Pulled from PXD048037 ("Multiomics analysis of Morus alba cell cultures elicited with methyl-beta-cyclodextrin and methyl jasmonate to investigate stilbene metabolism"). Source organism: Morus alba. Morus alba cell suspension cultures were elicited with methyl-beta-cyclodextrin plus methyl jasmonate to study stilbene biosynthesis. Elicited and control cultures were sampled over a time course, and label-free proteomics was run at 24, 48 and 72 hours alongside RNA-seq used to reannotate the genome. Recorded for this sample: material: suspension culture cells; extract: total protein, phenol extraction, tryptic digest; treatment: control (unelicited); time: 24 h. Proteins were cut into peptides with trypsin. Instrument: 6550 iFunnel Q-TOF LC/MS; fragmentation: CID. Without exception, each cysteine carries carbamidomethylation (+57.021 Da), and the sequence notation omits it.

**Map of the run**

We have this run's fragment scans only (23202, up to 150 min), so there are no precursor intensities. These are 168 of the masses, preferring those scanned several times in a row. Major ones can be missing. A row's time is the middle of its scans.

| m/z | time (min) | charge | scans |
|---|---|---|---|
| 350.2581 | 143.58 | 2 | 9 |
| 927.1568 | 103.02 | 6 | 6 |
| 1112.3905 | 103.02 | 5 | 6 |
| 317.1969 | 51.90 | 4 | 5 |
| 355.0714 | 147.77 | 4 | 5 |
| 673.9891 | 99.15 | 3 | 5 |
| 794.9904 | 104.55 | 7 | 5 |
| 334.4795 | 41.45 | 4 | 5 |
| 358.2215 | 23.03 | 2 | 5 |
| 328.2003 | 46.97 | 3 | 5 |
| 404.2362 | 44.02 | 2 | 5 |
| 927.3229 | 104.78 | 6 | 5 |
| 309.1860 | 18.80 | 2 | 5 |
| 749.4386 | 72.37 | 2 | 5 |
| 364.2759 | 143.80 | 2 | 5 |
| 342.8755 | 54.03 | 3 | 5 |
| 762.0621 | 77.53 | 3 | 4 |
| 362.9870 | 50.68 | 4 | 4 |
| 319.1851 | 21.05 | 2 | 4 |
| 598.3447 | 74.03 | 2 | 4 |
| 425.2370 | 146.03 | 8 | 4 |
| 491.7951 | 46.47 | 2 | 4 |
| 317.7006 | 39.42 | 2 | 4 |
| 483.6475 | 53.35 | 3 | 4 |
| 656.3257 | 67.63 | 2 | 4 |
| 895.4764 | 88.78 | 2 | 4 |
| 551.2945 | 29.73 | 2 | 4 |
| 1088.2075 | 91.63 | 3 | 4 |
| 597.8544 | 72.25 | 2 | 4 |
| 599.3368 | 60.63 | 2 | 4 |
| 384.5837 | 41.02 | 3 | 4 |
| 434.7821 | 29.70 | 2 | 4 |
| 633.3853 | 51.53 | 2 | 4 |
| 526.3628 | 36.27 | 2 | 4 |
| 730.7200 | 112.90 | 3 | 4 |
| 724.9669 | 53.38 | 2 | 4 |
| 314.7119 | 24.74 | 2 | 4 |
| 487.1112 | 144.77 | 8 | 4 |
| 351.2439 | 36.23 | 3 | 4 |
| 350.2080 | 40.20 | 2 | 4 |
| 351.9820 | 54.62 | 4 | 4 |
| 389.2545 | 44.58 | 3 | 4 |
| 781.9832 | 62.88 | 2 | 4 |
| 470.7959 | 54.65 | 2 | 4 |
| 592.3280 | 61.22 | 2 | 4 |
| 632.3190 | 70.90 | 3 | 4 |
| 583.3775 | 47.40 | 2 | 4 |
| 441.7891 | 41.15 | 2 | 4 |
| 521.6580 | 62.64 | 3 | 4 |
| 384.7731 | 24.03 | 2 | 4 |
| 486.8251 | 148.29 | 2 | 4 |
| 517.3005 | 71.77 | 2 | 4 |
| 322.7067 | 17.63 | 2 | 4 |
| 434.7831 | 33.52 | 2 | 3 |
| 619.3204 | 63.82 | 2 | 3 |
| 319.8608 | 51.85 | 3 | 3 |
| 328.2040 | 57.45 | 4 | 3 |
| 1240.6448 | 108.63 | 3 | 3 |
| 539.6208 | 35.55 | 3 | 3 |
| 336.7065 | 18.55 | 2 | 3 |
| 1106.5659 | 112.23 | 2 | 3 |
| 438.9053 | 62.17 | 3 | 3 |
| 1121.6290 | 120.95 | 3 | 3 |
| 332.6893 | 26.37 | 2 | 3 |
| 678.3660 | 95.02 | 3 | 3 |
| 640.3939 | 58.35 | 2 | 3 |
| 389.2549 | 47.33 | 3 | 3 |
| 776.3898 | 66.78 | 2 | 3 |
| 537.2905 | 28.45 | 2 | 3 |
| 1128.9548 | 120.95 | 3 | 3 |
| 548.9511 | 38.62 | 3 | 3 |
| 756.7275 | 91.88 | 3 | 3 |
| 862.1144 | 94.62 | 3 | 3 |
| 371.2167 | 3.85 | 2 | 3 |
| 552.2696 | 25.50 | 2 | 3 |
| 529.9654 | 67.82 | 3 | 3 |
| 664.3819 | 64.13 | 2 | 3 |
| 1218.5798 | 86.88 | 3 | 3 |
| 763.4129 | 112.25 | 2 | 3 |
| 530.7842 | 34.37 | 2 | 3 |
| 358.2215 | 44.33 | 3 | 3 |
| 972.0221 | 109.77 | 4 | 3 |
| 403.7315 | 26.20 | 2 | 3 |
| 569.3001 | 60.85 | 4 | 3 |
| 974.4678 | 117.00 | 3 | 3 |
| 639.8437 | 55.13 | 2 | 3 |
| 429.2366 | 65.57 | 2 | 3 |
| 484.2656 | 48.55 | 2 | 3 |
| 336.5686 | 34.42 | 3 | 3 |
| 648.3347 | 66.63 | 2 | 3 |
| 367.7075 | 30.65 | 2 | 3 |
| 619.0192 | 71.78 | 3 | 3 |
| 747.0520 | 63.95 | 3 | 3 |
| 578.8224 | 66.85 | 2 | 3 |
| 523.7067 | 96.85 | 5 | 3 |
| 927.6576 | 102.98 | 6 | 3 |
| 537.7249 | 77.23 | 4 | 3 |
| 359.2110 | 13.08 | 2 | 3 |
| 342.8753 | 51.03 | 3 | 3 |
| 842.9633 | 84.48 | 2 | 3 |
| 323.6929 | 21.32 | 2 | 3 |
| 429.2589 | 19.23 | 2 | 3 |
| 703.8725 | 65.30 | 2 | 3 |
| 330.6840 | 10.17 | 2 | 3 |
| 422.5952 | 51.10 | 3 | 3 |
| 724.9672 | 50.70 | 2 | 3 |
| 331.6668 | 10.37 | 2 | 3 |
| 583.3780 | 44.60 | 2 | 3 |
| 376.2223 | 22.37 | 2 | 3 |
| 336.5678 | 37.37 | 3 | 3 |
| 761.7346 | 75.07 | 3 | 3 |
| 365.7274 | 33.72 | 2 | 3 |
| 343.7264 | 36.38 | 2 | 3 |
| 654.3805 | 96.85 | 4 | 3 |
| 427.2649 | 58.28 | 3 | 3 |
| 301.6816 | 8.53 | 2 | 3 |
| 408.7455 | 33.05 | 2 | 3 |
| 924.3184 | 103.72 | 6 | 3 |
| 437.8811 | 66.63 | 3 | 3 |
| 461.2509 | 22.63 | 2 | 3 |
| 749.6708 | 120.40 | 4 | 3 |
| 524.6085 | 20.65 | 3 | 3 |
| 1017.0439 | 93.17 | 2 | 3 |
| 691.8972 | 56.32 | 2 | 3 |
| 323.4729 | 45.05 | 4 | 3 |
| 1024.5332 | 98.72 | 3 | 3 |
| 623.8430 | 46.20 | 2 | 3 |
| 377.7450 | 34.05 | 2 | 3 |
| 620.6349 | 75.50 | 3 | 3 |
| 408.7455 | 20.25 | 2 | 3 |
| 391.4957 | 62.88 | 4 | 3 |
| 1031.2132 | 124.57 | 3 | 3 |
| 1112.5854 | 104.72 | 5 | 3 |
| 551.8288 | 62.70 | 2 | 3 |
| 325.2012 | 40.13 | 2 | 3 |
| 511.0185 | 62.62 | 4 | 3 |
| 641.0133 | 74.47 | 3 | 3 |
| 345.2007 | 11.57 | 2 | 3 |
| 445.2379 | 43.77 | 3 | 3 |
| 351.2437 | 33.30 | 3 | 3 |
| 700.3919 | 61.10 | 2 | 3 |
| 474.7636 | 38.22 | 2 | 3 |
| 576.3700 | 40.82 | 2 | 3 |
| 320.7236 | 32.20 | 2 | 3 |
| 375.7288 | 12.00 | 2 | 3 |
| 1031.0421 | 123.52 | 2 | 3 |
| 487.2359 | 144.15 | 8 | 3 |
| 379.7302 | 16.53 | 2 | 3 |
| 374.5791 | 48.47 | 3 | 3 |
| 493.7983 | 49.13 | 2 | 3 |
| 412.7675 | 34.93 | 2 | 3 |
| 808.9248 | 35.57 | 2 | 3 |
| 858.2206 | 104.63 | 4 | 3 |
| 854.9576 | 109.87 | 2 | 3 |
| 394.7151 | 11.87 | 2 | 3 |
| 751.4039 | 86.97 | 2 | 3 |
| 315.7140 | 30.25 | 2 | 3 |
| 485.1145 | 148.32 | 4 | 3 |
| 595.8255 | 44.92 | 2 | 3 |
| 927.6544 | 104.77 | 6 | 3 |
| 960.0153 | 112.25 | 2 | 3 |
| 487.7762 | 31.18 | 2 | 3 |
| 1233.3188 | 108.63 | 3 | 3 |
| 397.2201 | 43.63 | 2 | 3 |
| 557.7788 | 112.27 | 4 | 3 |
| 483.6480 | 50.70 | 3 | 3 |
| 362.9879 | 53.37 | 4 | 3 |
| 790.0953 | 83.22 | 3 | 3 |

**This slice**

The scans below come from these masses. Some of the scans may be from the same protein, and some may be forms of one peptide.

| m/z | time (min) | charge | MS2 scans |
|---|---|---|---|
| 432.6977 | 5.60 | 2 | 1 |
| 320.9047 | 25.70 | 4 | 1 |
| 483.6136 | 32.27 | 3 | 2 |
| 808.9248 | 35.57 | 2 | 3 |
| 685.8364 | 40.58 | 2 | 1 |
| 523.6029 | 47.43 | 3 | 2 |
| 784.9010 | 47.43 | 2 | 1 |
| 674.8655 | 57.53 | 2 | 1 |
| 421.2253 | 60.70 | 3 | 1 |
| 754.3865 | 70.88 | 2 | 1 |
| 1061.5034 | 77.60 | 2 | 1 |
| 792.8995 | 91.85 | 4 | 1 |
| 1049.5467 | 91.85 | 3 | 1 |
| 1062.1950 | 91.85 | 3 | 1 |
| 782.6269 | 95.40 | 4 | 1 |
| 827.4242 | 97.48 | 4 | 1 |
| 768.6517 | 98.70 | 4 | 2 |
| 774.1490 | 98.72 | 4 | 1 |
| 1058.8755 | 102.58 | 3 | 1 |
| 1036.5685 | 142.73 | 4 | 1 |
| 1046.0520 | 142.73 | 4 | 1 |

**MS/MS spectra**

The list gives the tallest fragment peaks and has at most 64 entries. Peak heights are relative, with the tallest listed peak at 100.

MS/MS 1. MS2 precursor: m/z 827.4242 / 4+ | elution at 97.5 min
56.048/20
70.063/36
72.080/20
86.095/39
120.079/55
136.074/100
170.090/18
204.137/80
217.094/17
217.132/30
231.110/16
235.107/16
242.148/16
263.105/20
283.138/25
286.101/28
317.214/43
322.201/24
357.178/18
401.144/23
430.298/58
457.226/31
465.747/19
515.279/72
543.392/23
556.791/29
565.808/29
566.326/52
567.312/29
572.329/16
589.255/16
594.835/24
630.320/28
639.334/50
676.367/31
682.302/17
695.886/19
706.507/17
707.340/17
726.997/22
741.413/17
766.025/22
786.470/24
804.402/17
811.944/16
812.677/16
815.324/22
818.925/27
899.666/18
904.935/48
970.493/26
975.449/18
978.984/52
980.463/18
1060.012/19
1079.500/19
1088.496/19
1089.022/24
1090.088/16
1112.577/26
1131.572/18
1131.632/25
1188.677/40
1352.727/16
Best candidate: LIHHAVDSGVTFLDTSDFYGPFTNEILLGK (moderate, 75%)
Fragment ions: 70.063: P immonium | 72.080: V immonium | 86.095: L/I immonium | 120.079: F immonium | 136.074: Y immonium | 204.137: y2 | 235.107: internal DF-CO | 242.148: b4-H2O^2 | 263.105: internal DF | 317.214: y3 | 357.178: internal NEI | 430.298: y4 | 465.747: b9^2 | 515.279: b10^2 | 543.392: y5 | 556.791: b11-H2O^2 | 565.808: b11^2 | 566.326: y10^2 | 572.329: b5 | 594.835: y11^2 | 630.320: b12-H2O^2 | 639.334: b12^2 | 676.367: y12^2 | 695.886: b13^2 | 786.470: y7 | 904.935: b17^2 | 1060.012: b19^2 | 1079.500: b20-H2O^2 | 1112.577: b11-H2O | 1131.632: y10 | 1188.677: y11

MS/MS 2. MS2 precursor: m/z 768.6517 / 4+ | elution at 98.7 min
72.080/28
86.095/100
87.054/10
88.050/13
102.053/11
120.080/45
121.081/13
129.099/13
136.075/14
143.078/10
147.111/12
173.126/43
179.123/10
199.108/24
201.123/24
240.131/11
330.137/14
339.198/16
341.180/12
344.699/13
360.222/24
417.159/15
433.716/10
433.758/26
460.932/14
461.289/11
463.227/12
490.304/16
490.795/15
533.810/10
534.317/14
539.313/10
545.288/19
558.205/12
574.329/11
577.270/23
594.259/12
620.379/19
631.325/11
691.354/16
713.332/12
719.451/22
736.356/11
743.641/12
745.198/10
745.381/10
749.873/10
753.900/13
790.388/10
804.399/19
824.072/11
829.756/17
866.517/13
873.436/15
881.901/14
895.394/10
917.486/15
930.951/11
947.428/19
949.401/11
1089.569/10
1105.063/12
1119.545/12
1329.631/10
Best candidate: TVPAAVPAIVFLSGGQSEEEATLNLNAMNK (high, 90%)
Fragment ions: 72.080: V immonium | 86.095: L/I immonium | 87.054: N immonium | 102.053: E immonium | 120.080: F immonium | 147.111: y1 | 173.126: a2 | 201.123: b2 | 240.131: internal PAA | 330.137: internal SGGQ | 339.198: internal VPAA | 463.227: y4 | 539.313: b6 | 545.288: y10^2 | 577.270: y5 | 804.399: y7 | 917.486: y8 | 1089.569: y10 | 1329.631: y12-H2O

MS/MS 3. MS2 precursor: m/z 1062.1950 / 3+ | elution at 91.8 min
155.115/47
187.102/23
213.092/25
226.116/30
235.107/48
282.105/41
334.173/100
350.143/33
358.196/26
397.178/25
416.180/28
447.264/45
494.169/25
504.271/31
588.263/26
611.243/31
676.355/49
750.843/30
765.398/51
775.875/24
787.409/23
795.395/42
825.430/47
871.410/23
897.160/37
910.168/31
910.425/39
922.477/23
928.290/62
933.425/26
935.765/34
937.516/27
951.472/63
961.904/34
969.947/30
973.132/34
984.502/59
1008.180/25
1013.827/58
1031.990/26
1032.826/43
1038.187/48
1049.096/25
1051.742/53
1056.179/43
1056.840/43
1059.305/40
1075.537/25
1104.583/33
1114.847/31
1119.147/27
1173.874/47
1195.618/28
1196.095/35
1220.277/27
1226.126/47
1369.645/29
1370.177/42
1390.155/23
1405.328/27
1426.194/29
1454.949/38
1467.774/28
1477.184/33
Best candidate: YAVICQENGLVPIVEPEILVDGPHDIEK with a calcium ion in place of two protons (+37.947 Da); the site is not settled (low, 40%)
Fragment ions: 235.107: b2 | 334.173: b3 | 350.143: internal PHD | 447.264: b4 | 504.271: y4 | 795.395: y7 | 910.425: y8 | 1056.179: prec-H2O^3 | 1075.537: y19^2 | 1104.583: y10-H2O | 1369.645: y24^2 | 1390.155: b25-NH3^2 | 1426.194: y25^2

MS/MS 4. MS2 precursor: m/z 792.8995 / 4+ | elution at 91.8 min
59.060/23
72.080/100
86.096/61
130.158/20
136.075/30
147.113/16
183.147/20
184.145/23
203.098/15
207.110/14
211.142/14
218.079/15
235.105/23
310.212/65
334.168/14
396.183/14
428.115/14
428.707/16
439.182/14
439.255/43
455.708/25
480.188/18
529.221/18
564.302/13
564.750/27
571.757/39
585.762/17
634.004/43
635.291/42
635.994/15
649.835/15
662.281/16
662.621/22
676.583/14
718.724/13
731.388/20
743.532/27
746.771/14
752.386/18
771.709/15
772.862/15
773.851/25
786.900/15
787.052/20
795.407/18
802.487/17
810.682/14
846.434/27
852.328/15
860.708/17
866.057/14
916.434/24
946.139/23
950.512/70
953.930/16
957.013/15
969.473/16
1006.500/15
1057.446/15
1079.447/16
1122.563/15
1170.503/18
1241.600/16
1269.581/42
Best candidate: YAVICQENGLVPIVEPEILVDGPHDIEK with a sodium ion in place of a proton (+21.982 Da) (unlocalised) (low, 40%)
Fragment ions: 72.080: V immonium | 86.096: L/I immonium | 136.075: Y immonium | 147.113: y1 | 207.110: a2 | 235.105: b2 | 310.212: internal LVP | 439.255: internal PIVE | 455.708: y8^2 | 634.004: y17^3 | 731.388: y13^2 | 786.900: y14-H2O^2 | 795.407: y7 | 950.512: y17^2 | 1057.446: b9 | 1122.563: y10 | 1170.503: b10 | 1269.581: b11

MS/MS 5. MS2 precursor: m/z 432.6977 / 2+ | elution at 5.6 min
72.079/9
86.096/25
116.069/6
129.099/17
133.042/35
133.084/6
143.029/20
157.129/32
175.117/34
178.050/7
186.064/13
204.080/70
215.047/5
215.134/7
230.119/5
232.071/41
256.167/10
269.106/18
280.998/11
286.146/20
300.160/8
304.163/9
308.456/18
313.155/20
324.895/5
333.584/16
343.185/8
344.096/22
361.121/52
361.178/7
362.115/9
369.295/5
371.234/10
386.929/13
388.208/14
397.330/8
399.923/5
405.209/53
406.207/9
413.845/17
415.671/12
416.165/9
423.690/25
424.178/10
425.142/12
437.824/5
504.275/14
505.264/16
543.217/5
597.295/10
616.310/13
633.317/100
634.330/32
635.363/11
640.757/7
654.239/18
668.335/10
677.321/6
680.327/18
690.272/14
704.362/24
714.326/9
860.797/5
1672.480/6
Best candidate: CAEVTER (very high, 99%)
Fragment ions: 72.079: V immonium | 133.042: a1 | 175.117: y1 | 204.080: a2 | 232.071: b2 | 286.146: y2-H2O | 304.163: y2 | 361.121: b3 | 405.209: y3 | 423.690: prec-H2O^2 | 424.178: prec-NH3^2 | 504.275: y4 | 543.217: b5-H2O | 633.317: y5 | 690.272: b6 | 704.362: y6

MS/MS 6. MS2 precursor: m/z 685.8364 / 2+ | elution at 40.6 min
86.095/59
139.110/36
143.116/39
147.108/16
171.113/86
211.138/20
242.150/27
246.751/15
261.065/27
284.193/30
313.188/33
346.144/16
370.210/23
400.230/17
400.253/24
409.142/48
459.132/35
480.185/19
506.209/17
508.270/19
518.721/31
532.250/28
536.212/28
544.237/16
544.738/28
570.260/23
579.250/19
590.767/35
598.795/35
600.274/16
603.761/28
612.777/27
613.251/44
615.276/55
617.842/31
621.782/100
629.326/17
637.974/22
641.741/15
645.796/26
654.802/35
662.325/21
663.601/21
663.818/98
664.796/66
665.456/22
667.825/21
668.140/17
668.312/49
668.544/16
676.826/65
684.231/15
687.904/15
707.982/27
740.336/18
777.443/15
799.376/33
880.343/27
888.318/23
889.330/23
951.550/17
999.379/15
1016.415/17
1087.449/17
Best candidate: no reliable match

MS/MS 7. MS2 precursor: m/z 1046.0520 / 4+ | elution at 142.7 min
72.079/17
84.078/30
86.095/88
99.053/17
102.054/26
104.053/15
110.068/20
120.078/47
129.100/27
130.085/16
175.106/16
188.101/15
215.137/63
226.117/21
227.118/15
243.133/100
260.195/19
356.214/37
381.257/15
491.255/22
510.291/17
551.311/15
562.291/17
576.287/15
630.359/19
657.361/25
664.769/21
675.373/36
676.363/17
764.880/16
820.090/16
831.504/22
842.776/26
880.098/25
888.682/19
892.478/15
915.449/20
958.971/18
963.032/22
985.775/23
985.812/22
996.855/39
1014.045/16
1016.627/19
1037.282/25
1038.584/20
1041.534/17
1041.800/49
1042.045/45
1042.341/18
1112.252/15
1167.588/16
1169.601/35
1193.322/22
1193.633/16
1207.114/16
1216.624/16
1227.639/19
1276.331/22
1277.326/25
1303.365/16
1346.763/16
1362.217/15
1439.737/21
Best candidate: ELLFTAPGALQYLSGVILFEETLYQSTAAGKPFVEVLK with a calcium ion in place of two protons (+37.947 Da) (unlocalised) (low, 40%)
Fragment ions: 72.079: V immonium | 86.095: L/I immonium | 102.054: a1 | 129.100: y1-H2O | 130.085: y1-NH3 | 215.137: a2 | 226.117: internal APG | 243.133: b2 | 260.195: y2 | 356.214: b3 | 657.361: b6-H2O | 675.373: b6 | 831.504: y7 | 1016.627: y9 | 1041.534: prec-H2O^4 | 1041.800: prec-NH3^4 | 1042.045: prec-NH3^4+i | 1169.601: y32^3 | 1346.763: y13

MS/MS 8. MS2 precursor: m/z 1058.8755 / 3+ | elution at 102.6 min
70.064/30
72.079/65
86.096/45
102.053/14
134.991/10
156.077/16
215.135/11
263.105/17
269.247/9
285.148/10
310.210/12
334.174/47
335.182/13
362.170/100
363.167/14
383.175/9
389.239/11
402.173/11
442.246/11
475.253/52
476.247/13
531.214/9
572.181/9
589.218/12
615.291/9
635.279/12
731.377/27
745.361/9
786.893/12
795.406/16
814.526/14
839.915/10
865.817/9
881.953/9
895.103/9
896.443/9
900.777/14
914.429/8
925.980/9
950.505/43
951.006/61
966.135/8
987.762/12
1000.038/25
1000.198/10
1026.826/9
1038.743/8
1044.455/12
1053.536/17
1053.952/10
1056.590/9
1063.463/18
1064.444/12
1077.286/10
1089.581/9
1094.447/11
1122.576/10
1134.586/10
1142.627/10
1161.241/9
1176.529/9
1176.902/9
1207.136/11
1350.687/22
Best candidate: (+27.99)-YAVICQENGLVPIVEPEILVDGPHDIEK (low, 40%)
Fragment ions: 70.064: P immonium | 72.079: V immonium | 86.096: L/I immonium | 263.105: b2 | 310.210: internal LVP | 334.174: a3 | 362.170: b3 | 389.239: y3 | 475.253: b4 | 635.279: b5 | 731.377: y13^2 | 786.893: y14-H2O^2 | 795.406: y7 | 950.505: y17^2 | 951.006: y17^2+i | 1000.038: y18^2 | 1056.590: y19^2 | 1063.463: b9 | 1122.576: y10 | 1176.529: b10 | 1350.687: y24^2

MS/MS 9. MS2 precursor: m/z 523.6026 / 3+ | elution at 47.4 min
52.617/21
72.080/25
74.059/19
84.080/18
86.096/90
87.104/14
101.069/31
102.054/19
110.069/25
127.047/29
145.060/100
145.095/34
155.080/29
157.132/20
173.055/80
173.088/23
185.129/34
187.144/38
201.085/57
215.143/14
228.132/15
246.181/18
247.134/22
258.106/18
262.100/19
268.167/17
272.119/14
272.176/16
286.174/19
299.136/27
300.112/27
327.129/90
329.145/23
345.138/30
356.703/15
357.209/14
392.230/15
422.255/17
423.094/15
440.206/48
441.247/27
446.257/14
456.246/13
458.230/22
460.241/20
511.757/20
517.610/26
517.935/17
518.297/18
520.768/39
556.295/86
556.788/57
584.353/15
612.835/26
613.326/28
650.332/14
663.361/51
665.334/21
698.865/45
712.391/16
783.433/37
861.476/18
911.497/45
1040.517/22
Best candidate: GDATLAEGAAESLHVK (very high, 99%)
Fragment ions: 72.080: V immonium | 74.059: y1^2 | 84.080: K-NH3 immonium | 86.096: L/I immonium | 102.054: E immonium | 110.069: H immonium | 145.060: a2 | 157.132: internal LA-CO | 173.055: b2 | 185.129: internal LA | 201.085: internal AE | 246.181: y2 | 258.106: internal AEG | 286.174: internal ATL | 327.129: b4-H2O | 329.145: internal AEGA | 345.138: b4 | 356.703: y6^2 | 357.209: internal ATLA | 440.206: b5-H2O | 456.246: y9^2 | 458.230: b5 | 511.757: y10-H2O^2 | 517.935: prec-NH3^3 | 520.768: y10^2 | 556.295: y11^2 | 612.835: y12^2 | 663.361: y13^2 | 698.865: y14^2 | 712.391: y6 | 783.433: y7 | 911.497: y9 | 1040.517: y10

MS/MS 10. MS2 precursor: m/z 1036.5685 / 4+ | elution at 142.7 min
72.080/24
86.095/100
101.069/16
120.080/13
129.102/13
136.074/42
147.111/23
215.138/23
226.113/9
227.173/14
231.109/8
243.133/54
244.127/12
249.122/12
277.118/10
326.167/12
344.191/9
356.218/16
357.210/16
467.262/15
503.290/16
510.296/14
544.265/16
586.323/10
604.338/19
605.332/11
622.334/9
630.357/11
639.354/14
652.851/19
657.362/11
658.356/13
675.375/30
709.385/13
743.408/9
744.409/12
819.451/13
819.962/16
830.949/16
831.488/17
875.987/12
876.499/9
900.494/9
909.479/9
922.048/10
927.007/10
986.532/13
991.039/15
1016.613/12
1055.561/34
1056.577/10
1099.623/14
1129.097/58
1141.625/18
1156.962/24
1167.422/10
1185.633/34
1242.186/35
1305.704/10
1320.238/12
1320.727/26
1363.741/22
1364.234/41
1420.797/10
Best candidate: ELLFTAPGALQYLSGVILFEETLYQSTAAGKPFVEVLK (very high, 98%)
Fragment ions: 72.080: V immonium | 86.095: L/I immonium | 120.080: F immonium | 129.102: y1-H2O | 136.074: Y immonium | 147.111: y1 | 215.138: a2 | 243.133: b2 | 249.122: internal FT | 277.118: internal FE | 356.218: b3 | 467.262: internal PGALQ | 503.290: b4 | 586.323: b5-H2O | 604.338: b5 | 657.362: b6-H2O | 675.375: b6 | 819.451: y15^2 | 831.488: y7 | 875.987: y16^2 | 900.494: b9 | 909.479: y25^3 | 991.039: y18^2 | 1016.613: y9 | 1055.561: y19^2 | 1129.097: y20^2 | 1141.625: b11 | 1156.962: y32^3 | 1185.633: y21^2 | 1242.186: y22^2 | 1320.238: y24^2 | 1363.741: y25^2 | 1364.234: y25^2+i

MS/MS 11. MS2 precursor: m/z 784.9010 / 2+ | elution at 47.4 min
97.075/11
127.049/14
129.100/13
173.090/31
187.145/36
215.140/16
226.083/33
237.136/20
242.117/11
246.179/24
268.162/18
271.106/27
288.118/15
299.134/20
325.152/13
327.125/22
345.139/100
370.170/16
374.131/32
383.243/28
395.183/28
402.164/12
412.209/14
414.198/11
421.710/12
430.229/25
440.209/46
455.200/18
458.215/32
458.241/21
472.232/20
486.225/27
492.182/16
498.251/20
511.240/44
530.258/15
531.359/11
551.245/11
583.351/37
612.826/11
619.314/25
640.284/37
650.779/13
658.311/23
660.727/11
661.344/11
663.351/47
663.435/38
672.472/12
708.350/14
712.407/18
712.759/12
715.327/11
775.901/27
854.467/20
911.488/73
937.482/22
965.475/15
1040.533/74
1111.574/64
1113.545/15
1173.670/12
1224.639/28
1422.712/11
The same neutral mass as scan 9, at another charge and at about the same time. Shared peaks include that scan's b4, y2, y6, y9, y10, y12^2 and y13^2.
Best candidate: GDATLAEGAAESLHVK (very high, 99%)
Fragment ions: 129.100: y1-H2O | 173.090: internal AT | 226.083: b3-H2O | 237.136: internal HV | 246.179: y2 | 288.118: internal DAT | 327.125: b4-H2O | 345.139: b4 | 383.243: y3 | 440.209: b5-H2O | 583.351: y5 | 612.826: y12^2 | 640.284: b7-H2O | 658.311: b7 | 663.351: y13^2 | 712.407: y6 | 715.327: b8 | 775.901: prec-H2O^2 | 854.467: y8 | 911.488: y9 | 1040.533: y10 | 1111.574: y11 | 1224.639: y12 | 1422.712: b15

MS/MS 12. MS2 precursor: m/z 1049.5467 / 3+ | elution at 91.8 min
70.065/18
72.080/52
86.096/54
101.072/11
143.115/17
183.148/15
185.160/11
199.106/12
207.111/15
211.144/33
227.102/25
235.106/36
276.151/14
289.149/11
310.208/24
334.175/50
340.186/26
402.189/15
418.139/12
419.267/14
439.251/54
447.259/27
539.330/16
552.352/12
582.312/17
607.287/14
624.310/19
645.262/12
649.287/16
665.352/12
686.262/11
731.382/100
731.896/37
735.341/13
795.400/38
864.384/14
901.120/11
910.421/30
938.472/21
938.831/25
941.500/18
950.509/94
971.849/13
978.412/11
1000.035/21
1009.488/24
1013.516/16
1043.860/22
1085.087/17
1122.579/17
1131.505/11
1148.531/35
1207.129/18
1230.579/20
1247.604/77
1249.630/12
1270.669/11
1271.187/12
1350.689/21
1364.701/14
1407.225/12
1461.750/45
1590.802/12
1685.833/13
Best candidate: YAVICQENGLVPIVEPEILVDGPHDIEK (very high, 99%)
Fragment ions: 70.065: P immonium | 72.080: V immonium | 86.096: L/I immonium | 101.072: Q immonium | 183.148: internal PI-CO | 199.106: internal EP-CO | 207.111: a2 | 211.144: internal PI | 227.102: internal EP | 235.106: b2 | 276.151: y2 | 334.175: b3 | 340.186: internal PEI | 418.139: internal CQE | 439.251: internal PIVE | 447.259: b4 | 607.287: b5 | 665.352: internal PIVEPE | 731.382: y13^2 | 735.341: b6 | 795.400: y7 | 864.384: b7 | 910.421: y8 | 941.500: y17-H2O^2 | 950.509: y17^2 | 1000.035: y18^2 | 1009.488: y9 | 1043.860: prec-NH3^3 | 1085.087: y20^2 | 1122.579: y10 | 1131.505: b10-NH3 | 1148.531: b10 | 1230.579: b11-NH3 | 1247.604: b11 | 1270.669: y23^2 | 1350.689: y24^2 | 1364.701: y12 | 1407.225: y25^2 | 1461.750: y13 | 1590.802: y14 | 1685.833: b15

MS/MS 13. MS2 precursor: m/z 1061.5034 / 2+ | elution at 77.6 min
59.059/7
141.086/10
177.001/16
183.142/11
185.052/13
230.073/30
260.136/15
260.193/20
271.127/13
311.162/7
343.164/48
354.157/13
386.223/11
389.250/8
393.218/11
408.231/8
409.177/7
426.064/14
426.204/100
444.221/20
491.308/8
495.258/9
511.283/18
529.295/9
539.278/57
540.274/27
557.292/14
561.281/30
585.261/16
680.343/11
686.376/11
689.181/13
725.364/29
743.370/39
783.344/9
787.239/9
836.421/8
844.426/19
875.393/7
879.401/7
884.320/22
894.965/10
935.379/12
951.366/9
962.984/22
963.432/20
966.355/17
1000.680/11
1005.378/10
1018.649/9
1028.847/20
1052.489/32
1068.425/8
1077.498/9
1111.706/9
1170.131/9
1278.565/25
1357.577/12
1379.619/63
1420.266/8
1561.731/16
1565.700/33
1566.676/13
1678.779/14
Best candidate: DNLTLWTSDITDDAGDEIK (very high, 99%)
Fragment ions: 230.073: b2 | 260.193: y2 | 343.164: b3 | 426.204: b4-H2O | 529.295: a5 | 539.278: b5-H2O | 540.274: b5-NH3 | 557.292: b5 | 561.281: y5 | 725.364: b6-H2O | 743.370: b6 | 783.344: y14^2 | 844.426: b7 | 963.432: y9 | 1052.489: prec-H2O^2 | 1278.565: y12 | 1379.619: y13 | 1561.731: b14 | 1565.700: y14 | 1678.779: y15

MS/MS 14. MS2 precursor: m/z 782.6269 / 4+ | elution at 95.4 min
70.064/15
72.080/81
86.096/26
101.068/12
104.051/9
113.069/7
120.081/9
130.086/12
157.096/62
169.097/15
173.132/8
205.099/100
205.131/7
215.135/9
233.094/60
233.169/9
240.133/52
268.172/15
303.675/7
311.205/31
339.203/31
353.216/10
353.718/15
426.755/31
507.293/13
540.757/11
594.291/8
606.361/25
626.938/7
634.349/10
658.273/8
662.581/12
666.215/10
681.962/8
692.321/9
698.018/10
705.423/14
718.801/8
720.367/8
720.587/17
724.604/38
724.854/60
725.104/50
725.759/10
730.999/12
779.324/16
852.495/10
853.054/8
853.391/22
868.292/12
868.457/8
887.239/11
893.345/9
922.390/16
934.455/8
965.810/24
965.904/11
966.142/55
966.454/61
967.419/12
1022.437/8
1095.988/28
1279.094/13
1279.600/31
Best candidate: TMPAAVPAVVFLSGGQSEEEATLNLNAMNK + a calcium ion in place of two protons (+37.947 Da) (site open) (low, 40%)
Fragment ions: 70.064: P immonium | 72.080: V immonium | 86.096: L/I immonium | 104.051: M immonium | 120.081: F immonium | 130.086: y1-NH3 | 205.099: a2 | 233.094: b2 | 240.133: internal PAA | 339.203: internal PAAV | 507.293: internal PAAVPA | 922.390: y17^2 | 965.904: y18^2 | 1022.437: y19^2 | 1095.988: y20^2 | 1279.094: y24^2 | 1279.600: y24^2+i

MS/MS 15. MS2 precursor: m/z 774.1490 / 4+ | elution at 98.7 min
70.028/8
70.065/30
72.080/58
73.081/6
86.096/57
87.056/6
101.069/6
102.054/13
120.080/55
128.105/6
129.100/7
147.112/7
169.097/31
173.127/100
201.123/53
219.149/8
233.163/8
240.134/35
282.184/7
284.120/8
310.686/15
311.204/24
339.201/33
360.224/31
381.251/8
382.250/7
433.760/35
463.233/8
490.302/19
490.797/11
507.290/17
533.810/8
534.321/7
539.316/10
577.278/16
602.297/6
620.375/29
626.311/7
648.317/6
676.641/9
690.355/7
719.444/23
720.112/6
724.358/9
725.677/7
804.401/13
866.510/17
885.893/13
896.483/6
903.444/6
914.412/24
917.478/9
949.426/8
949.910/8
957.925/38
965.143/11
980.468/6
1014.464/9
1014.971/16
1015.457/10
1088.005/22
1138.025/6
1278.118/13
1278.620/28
Best candidate: TVPAAVPAIVFLSGGQSEEEATLNLNAMNK plus a sodium ion in place of a proton (+21.982 Da), site not determined (low, 40%)
Fragment ions: 70.065: P immonium | 72.080: V immonium | 86.096: L/I immonium | 87.056: N immonium | 101.069: Q immonium | 102.054: E immonium | 120.080: F immonium | 129.100: y1-H2O | 147.112: y1 | 169.097: internal PA | 173.127: a2 | 201.123: b2 | 240.134: internal PAA | 339.201: internal VPAA | 360.224: internal IVF | 463.233: y4 | 507.290: internal PAAVPA | 539.316: b6 | 577.278: y5 | 690.355: y6 | 804.401: y7 | 885.893: y16^2 | 914.412: y17^2 | 917.478: y8 | 949.426: y18-NH3^2 | 957.925: y18^2 | 1014.464: y19^2 | 1014.971: y19^2+i | 1088.005: y20^2 | 1278.118: y24^2 | 1278.620: y24^2+i

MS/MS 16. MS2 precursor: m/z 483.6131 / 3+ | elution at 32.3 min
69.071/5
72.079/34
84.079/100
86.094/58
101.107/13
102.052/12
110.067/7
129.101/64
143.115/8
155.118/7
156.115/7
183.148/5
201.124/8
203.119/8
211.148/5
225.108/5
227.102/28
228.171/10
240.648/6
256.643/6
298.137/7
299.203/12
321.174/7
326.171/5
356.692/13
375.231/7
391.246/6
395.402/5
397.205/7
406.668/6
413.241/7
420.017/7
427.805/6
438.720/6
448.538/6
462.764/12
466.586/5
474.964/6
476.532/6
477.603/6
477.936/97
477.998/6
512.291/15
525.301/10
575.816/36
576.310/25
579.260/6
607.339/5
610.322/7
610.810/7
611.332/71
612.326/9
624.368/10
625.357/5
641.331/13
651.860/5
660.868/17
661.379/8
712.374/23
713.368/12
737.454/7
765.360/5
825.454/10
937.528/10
Best candidate: KVAPEVIAEHTVR (very high, 99%)
Fragment ions: 72.079: V immonium | 84.079: K-NH3 immonium | 86.094: L/I immonium | 101.107: a1 | 201.124: internal TV | 211.148: b2-NH3 | 227.102: internal PE | 228.171: b2 | 298.137: internal APE | 299.203: b3 | 321.174: y5^2 | 326.171: internal PEV | 356.692: y6^2 | 375.231: y3 | 397.205: internal VAPE | 413.241: internal EVIA | 462.764: y8^2 | 477.603: prec-H2O^3 | 477.936: prec-NH3^3 | 512.291: y4 | 525.301: b5 | 575.816: y10^2 | 607.339: b6-NH3 | 611.332: y11^2 | 624.368: b6 | 641.331: y5 | 651.860: y12-H2O^2 | 660.868: y12^2 | 712.374: y6 | 737.454: b7 | 825.454: y7 | 937.528: b9

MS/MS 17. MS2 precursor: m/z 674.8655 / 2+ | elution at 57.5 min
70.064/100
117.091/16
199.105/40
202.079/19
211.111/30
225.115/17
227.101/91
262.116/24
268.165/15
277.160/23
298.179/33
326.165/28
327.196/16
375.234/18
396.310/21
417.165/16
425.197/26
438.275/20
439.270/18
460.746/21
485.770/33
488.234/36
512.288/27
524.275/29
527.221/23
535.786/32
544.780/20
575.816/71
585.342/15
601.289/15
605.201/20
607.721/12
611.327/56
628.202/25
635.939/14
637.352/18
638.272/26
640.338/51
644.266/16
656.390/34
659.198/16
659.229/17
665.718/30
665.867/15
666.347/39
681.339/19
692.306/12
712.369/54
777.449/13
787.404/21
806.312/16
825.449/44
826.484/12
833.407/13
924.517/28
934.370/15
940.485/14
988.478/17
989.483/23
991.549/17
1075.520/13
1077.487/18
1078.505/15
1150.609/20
Relative to scan 16, this peptide measures about 100.10 Da lighter. The peaks in common include that scan's y3, y4, y6, y7, y10^2 and y11^2. Shifted by that mass: that scan's b3 to 199.105 (b2 here), b5 to 425.197 (b4 here), b6 to 524.275 (b5 here), b7 to 637.352 (b6 here).
Best candidate: (+27.99)-VAPEVIAEHTVR (high, 85%)
Fragment ions: 70.064: P immonium | 199.105: b2 | 268.165: a3 | 375.234: y3 | 425.197: b4 | 512.288: y4 | 524.275: b5 | 575.816: y10^2 | 611.327: y11^2 | 637.352: b6 | 665.867: prec-H2O^2 | 666.347: prec-NH3^2 | 712.369: y6 | 825.449: y7 | 924.517: y8 | 1075.520: b10 | 1150.609: y10

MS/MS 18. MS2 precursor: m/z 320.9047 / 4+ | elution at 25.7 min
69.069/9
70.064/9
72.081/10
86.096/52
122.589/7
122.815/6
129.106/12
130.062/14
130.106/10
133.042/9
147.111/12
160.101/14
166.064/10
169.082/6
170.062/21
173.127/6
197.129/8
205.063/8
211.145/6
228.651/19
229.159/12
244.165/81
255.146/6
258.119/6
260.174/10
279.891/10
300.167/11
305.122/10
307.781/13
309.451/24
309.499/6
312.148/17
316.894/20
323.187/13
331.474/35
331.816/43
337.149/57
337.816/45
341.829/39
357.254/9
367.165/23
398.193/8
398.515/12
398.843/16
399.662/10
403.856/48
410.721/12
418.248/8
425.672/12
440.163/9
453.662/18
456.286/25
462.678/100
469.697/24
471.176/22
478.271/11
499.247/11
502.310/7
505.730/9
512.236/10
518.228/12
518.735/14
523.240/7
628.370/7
Best candidate: AWAGKEENIPK with a calcium ion in place of two protons (+37.947 Da); the site is not settled (moderate, 80%)
Fragment ions: 70.064: P immonium | 86.096: L/I immonium | 147.111: y1 | 244.165: y2 | 258.119: b2 | 341.829: y9^3 | 357.254: y3 | 403.856: y10^3 | 462.678: b8^2 | 512.236: y9^2

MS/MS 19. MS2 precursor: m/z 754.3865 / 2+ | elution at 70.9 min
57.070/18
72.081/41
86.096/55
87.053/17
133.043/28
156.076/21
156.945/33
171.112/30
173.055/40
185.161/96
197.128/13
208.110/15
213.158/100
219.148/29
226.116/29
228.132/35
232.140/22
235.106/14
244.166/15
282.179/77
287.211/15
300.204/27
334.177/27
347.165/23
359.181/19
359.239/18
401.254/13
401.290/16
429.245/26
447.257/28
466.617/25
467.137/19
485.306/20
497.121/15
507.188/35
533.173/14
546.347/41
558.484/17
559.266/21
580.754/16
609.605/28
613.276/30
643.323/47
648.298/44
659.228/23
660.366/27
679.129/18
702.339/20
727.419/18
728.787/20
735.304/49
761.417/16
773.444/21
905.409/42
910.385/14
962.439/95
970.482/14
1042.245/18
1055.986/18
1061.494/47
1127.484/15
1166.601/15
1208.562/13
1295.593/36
Best candidate: IVSFVGGIDLCDGR (very high, 99%)
Fragment ions: 72.081: V immonium | 86.096: L/I immonium | 133.043: C(cam) immonium | 171.112: internal GI | 173.055: internal DG | 185.161: a2 | 213.158: b2 | 228.132: internal GGI | 232.140: y2 | 235.106: internal SF | 282.179: b3-H2O | 347.165: y3 | 429.245: b4-H2O | 447.257: b4 | 507.188: y4 | 648.298: y12^2 | 660.366: b7 | 735.304: y6 | 773.444: b8 | 905.409: y8 | 962.439: y9 | 1061.494: y10 | 1208.562: y11 | 1295.593: y12

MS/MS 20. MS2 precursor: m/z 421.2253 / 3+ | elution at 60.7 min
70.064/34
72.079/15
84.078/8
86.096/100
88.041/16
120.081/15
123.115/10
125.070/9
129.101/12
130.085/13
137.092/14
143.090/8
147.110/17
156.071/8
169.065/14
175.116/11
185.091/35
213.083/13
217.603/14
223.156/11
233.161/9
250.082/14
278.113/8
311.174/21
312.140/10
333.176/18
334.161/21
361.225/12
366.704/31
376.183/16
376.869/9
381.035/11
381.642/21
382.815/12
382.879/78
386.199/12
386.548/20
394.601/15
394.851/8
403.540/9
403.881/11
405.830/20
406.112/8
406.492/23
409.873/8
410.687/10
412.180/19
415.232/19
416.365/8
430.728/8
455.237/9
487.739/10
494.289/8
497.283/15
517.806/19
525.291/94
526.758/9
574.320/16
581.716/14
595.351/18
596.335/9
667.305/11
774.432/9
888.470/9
Best candidate: DPGFIHTSFLK (very high, 98%)
Fragment ions: 70.064: P immonium | 86.096: L/I immonium | 88.041: a1 | 120.081: F immonium | 129.101: y1-H2O | 130.085: y1-NH3 | 147.110: y1 | 185.091: a2 | 213.083: b2 | 334.161: b6^2 | 366.704: y6^2 | 382.879: y10^3 | 415.232: internal PGFI | 455.237: internal GFIH | 494.289: y4 | 525.291: y9^2 | 595.351: y5 | 667.305: b6

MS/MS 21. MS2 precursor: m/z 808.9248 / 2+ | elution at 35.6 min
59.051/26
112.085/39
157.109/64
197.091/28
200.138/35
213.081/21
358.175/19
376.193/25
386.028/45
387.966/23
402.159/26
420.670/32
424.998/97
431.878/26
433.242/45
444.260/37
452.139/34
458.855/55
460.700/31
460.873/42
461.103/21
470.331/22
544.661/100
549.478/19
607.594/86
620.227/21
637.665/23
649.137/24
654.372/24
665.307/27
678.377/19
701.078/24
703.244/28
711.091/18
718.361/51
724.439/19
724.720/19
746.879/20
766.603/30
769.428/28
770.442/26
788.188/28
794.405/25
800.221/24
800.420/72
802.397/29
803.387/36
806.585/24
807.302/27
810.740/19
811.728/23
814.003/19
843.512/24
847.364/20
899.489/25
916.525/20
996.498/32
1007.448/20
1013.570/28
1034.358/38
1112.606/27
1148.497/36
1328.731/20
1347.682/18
Best candidate: RLSSINVENVESNR (high, 90%)
Fragment ions: 157.109: y1-H2O | 376.193: y3 | 444.260: b4 | 718.361: y6 | 770.442: b7 | 800.420: prec-NH3^2 | 899.489: b8 | 996.498: b9-NH3 | 1112.606: b10

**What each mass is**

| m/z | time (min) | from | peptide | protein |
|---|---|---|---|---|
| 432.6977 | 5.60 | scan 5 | CAEVTER | Fructose-bisphosphate aldolase (W9R450) |
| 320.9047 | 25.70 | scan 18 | AWAGKEENIPK plus a calcium ion in place of two protons (+37.947 Da), site not determined (uncertain) | Fructose-bisphosphate aldolase (W9R450), if the peptide is right |
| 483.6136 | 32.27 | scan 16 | KVAPEVIAEHTVR | Fructose-bisphosphate aldolase (W9R450) |
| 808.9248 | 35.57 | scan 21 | RLSSINVENVESNR | Fructose-bisphosphate aldolase (W9R450) |
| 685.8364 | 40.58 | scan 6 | unlabelled | - |
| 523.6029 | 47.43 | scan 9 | GDATLAEGAAESLHVK | Fructose-bisphosphate aldolase (W9R450) |
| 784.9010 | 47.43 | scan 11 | GDATLAEGAAESLHVK | Fructose-bisphosphate aldolase (W9R450) |
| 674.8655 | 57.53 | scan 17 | (+27.99)-VAPEVIAEHTVR | Fructose-bisphosphate aldolase (W9R450) |
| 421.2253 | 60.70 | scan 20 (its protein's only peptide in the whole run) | DPGFIHTSFLK | Purple acid phosphatase (W9RAH0) (rests on one peptide) |
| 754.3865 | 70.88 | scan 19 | IVSFVGGIDLCDGR | Phospholipase D (W9R3T9) |
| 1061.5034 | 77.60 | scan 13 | DNLTLWTSDITDDAGDEIK | 14-3-3 protein 4 (W9RXJ7) |
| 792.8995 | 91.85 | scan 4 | YAVICQENGLVPIVEPEILVDGPHDIEK with a sodium ion in place of a proton (+21.982 Da); the site is not settled (only a guess) | Fructose-bisphosphate aldolase (W9R450), if the peptide is right |
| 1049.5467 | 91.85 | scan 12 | YAVICQENGLVPIVEPEILVDGPHDIEK | Fructose-bisphosphate aldolase (W9R450) |
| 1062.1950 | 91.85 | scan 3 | YAVICQENGLVPIVEPEILVDGPHDIEK and a calcium ion in place of two protons (+37.947 Da), position not fixed by the fragments (only a guess) | Fructose-bisphosphate aldolase (W9R450), if the peptide is right |
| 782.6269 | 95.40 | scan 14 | TMPAAVPAVVFLSGGQSEEEATLNLNAMNK, carrying a calcium ion in place of two protons (+37.947 Da) at an undetermined site (only a guess) | a variant or close relative of Fructose-bisphosphate aldolase (W9R450), if the peptide is right |
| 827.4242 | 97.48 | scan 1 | LIHHAVDSGVTFLDTSDFYGPFTNEILLGK (uncertain) | - |
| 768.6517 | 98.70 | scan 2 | TVPAAVPAIVFLSGGQSEEEATLNLNAMNK | Fructose-bisphosphate aldolase (W9R450) |
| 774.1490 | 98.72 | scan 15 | TVPAAVPAIVFLSGGQSEEEATLNLNAMNK plus a sodium ion in place of a proton (+21.982 Da), site not determined (only a guess) | Fructose-bisphosphate aldolase (W9R450), if the peptide is right |
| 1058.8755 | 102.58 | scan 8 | (+27.99)-YAVICQENGLVPIVEPEILVDGPHDIEK (only a guess) | Fructose-bisphosphate aldolase (W9R450), if the peptide is right |
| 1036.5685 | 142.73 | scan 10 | ELLFTAPGALQYLSGVILFEETLYQSTAAGKPFVEVLK | a variant or close relative of Fructose-bisphosphate aldolase (W9R450) |
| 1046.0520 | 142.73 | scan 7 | ELLFTAPGALQYLSGVILFEETLYQSTAAGKPFVEVLK, carrying a calcium ion in place of two protons (+37.947 Da) at an undetermined site (only a guess) | a variant or close relative of Fructose-bisphosphate aldolase (W9R450), if the peptide is right |

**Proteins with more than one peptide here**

- Scans 2, 5, 9, 10, 11, 12, 16, 17 and 21: 8 peptides of Fructose-bisphosphate aldolase (L484_013807, W9R450, Morus notabilis) or of its close relatives. Scans 3, 4, 7, 8, 14, 15 and 18 may belong here too.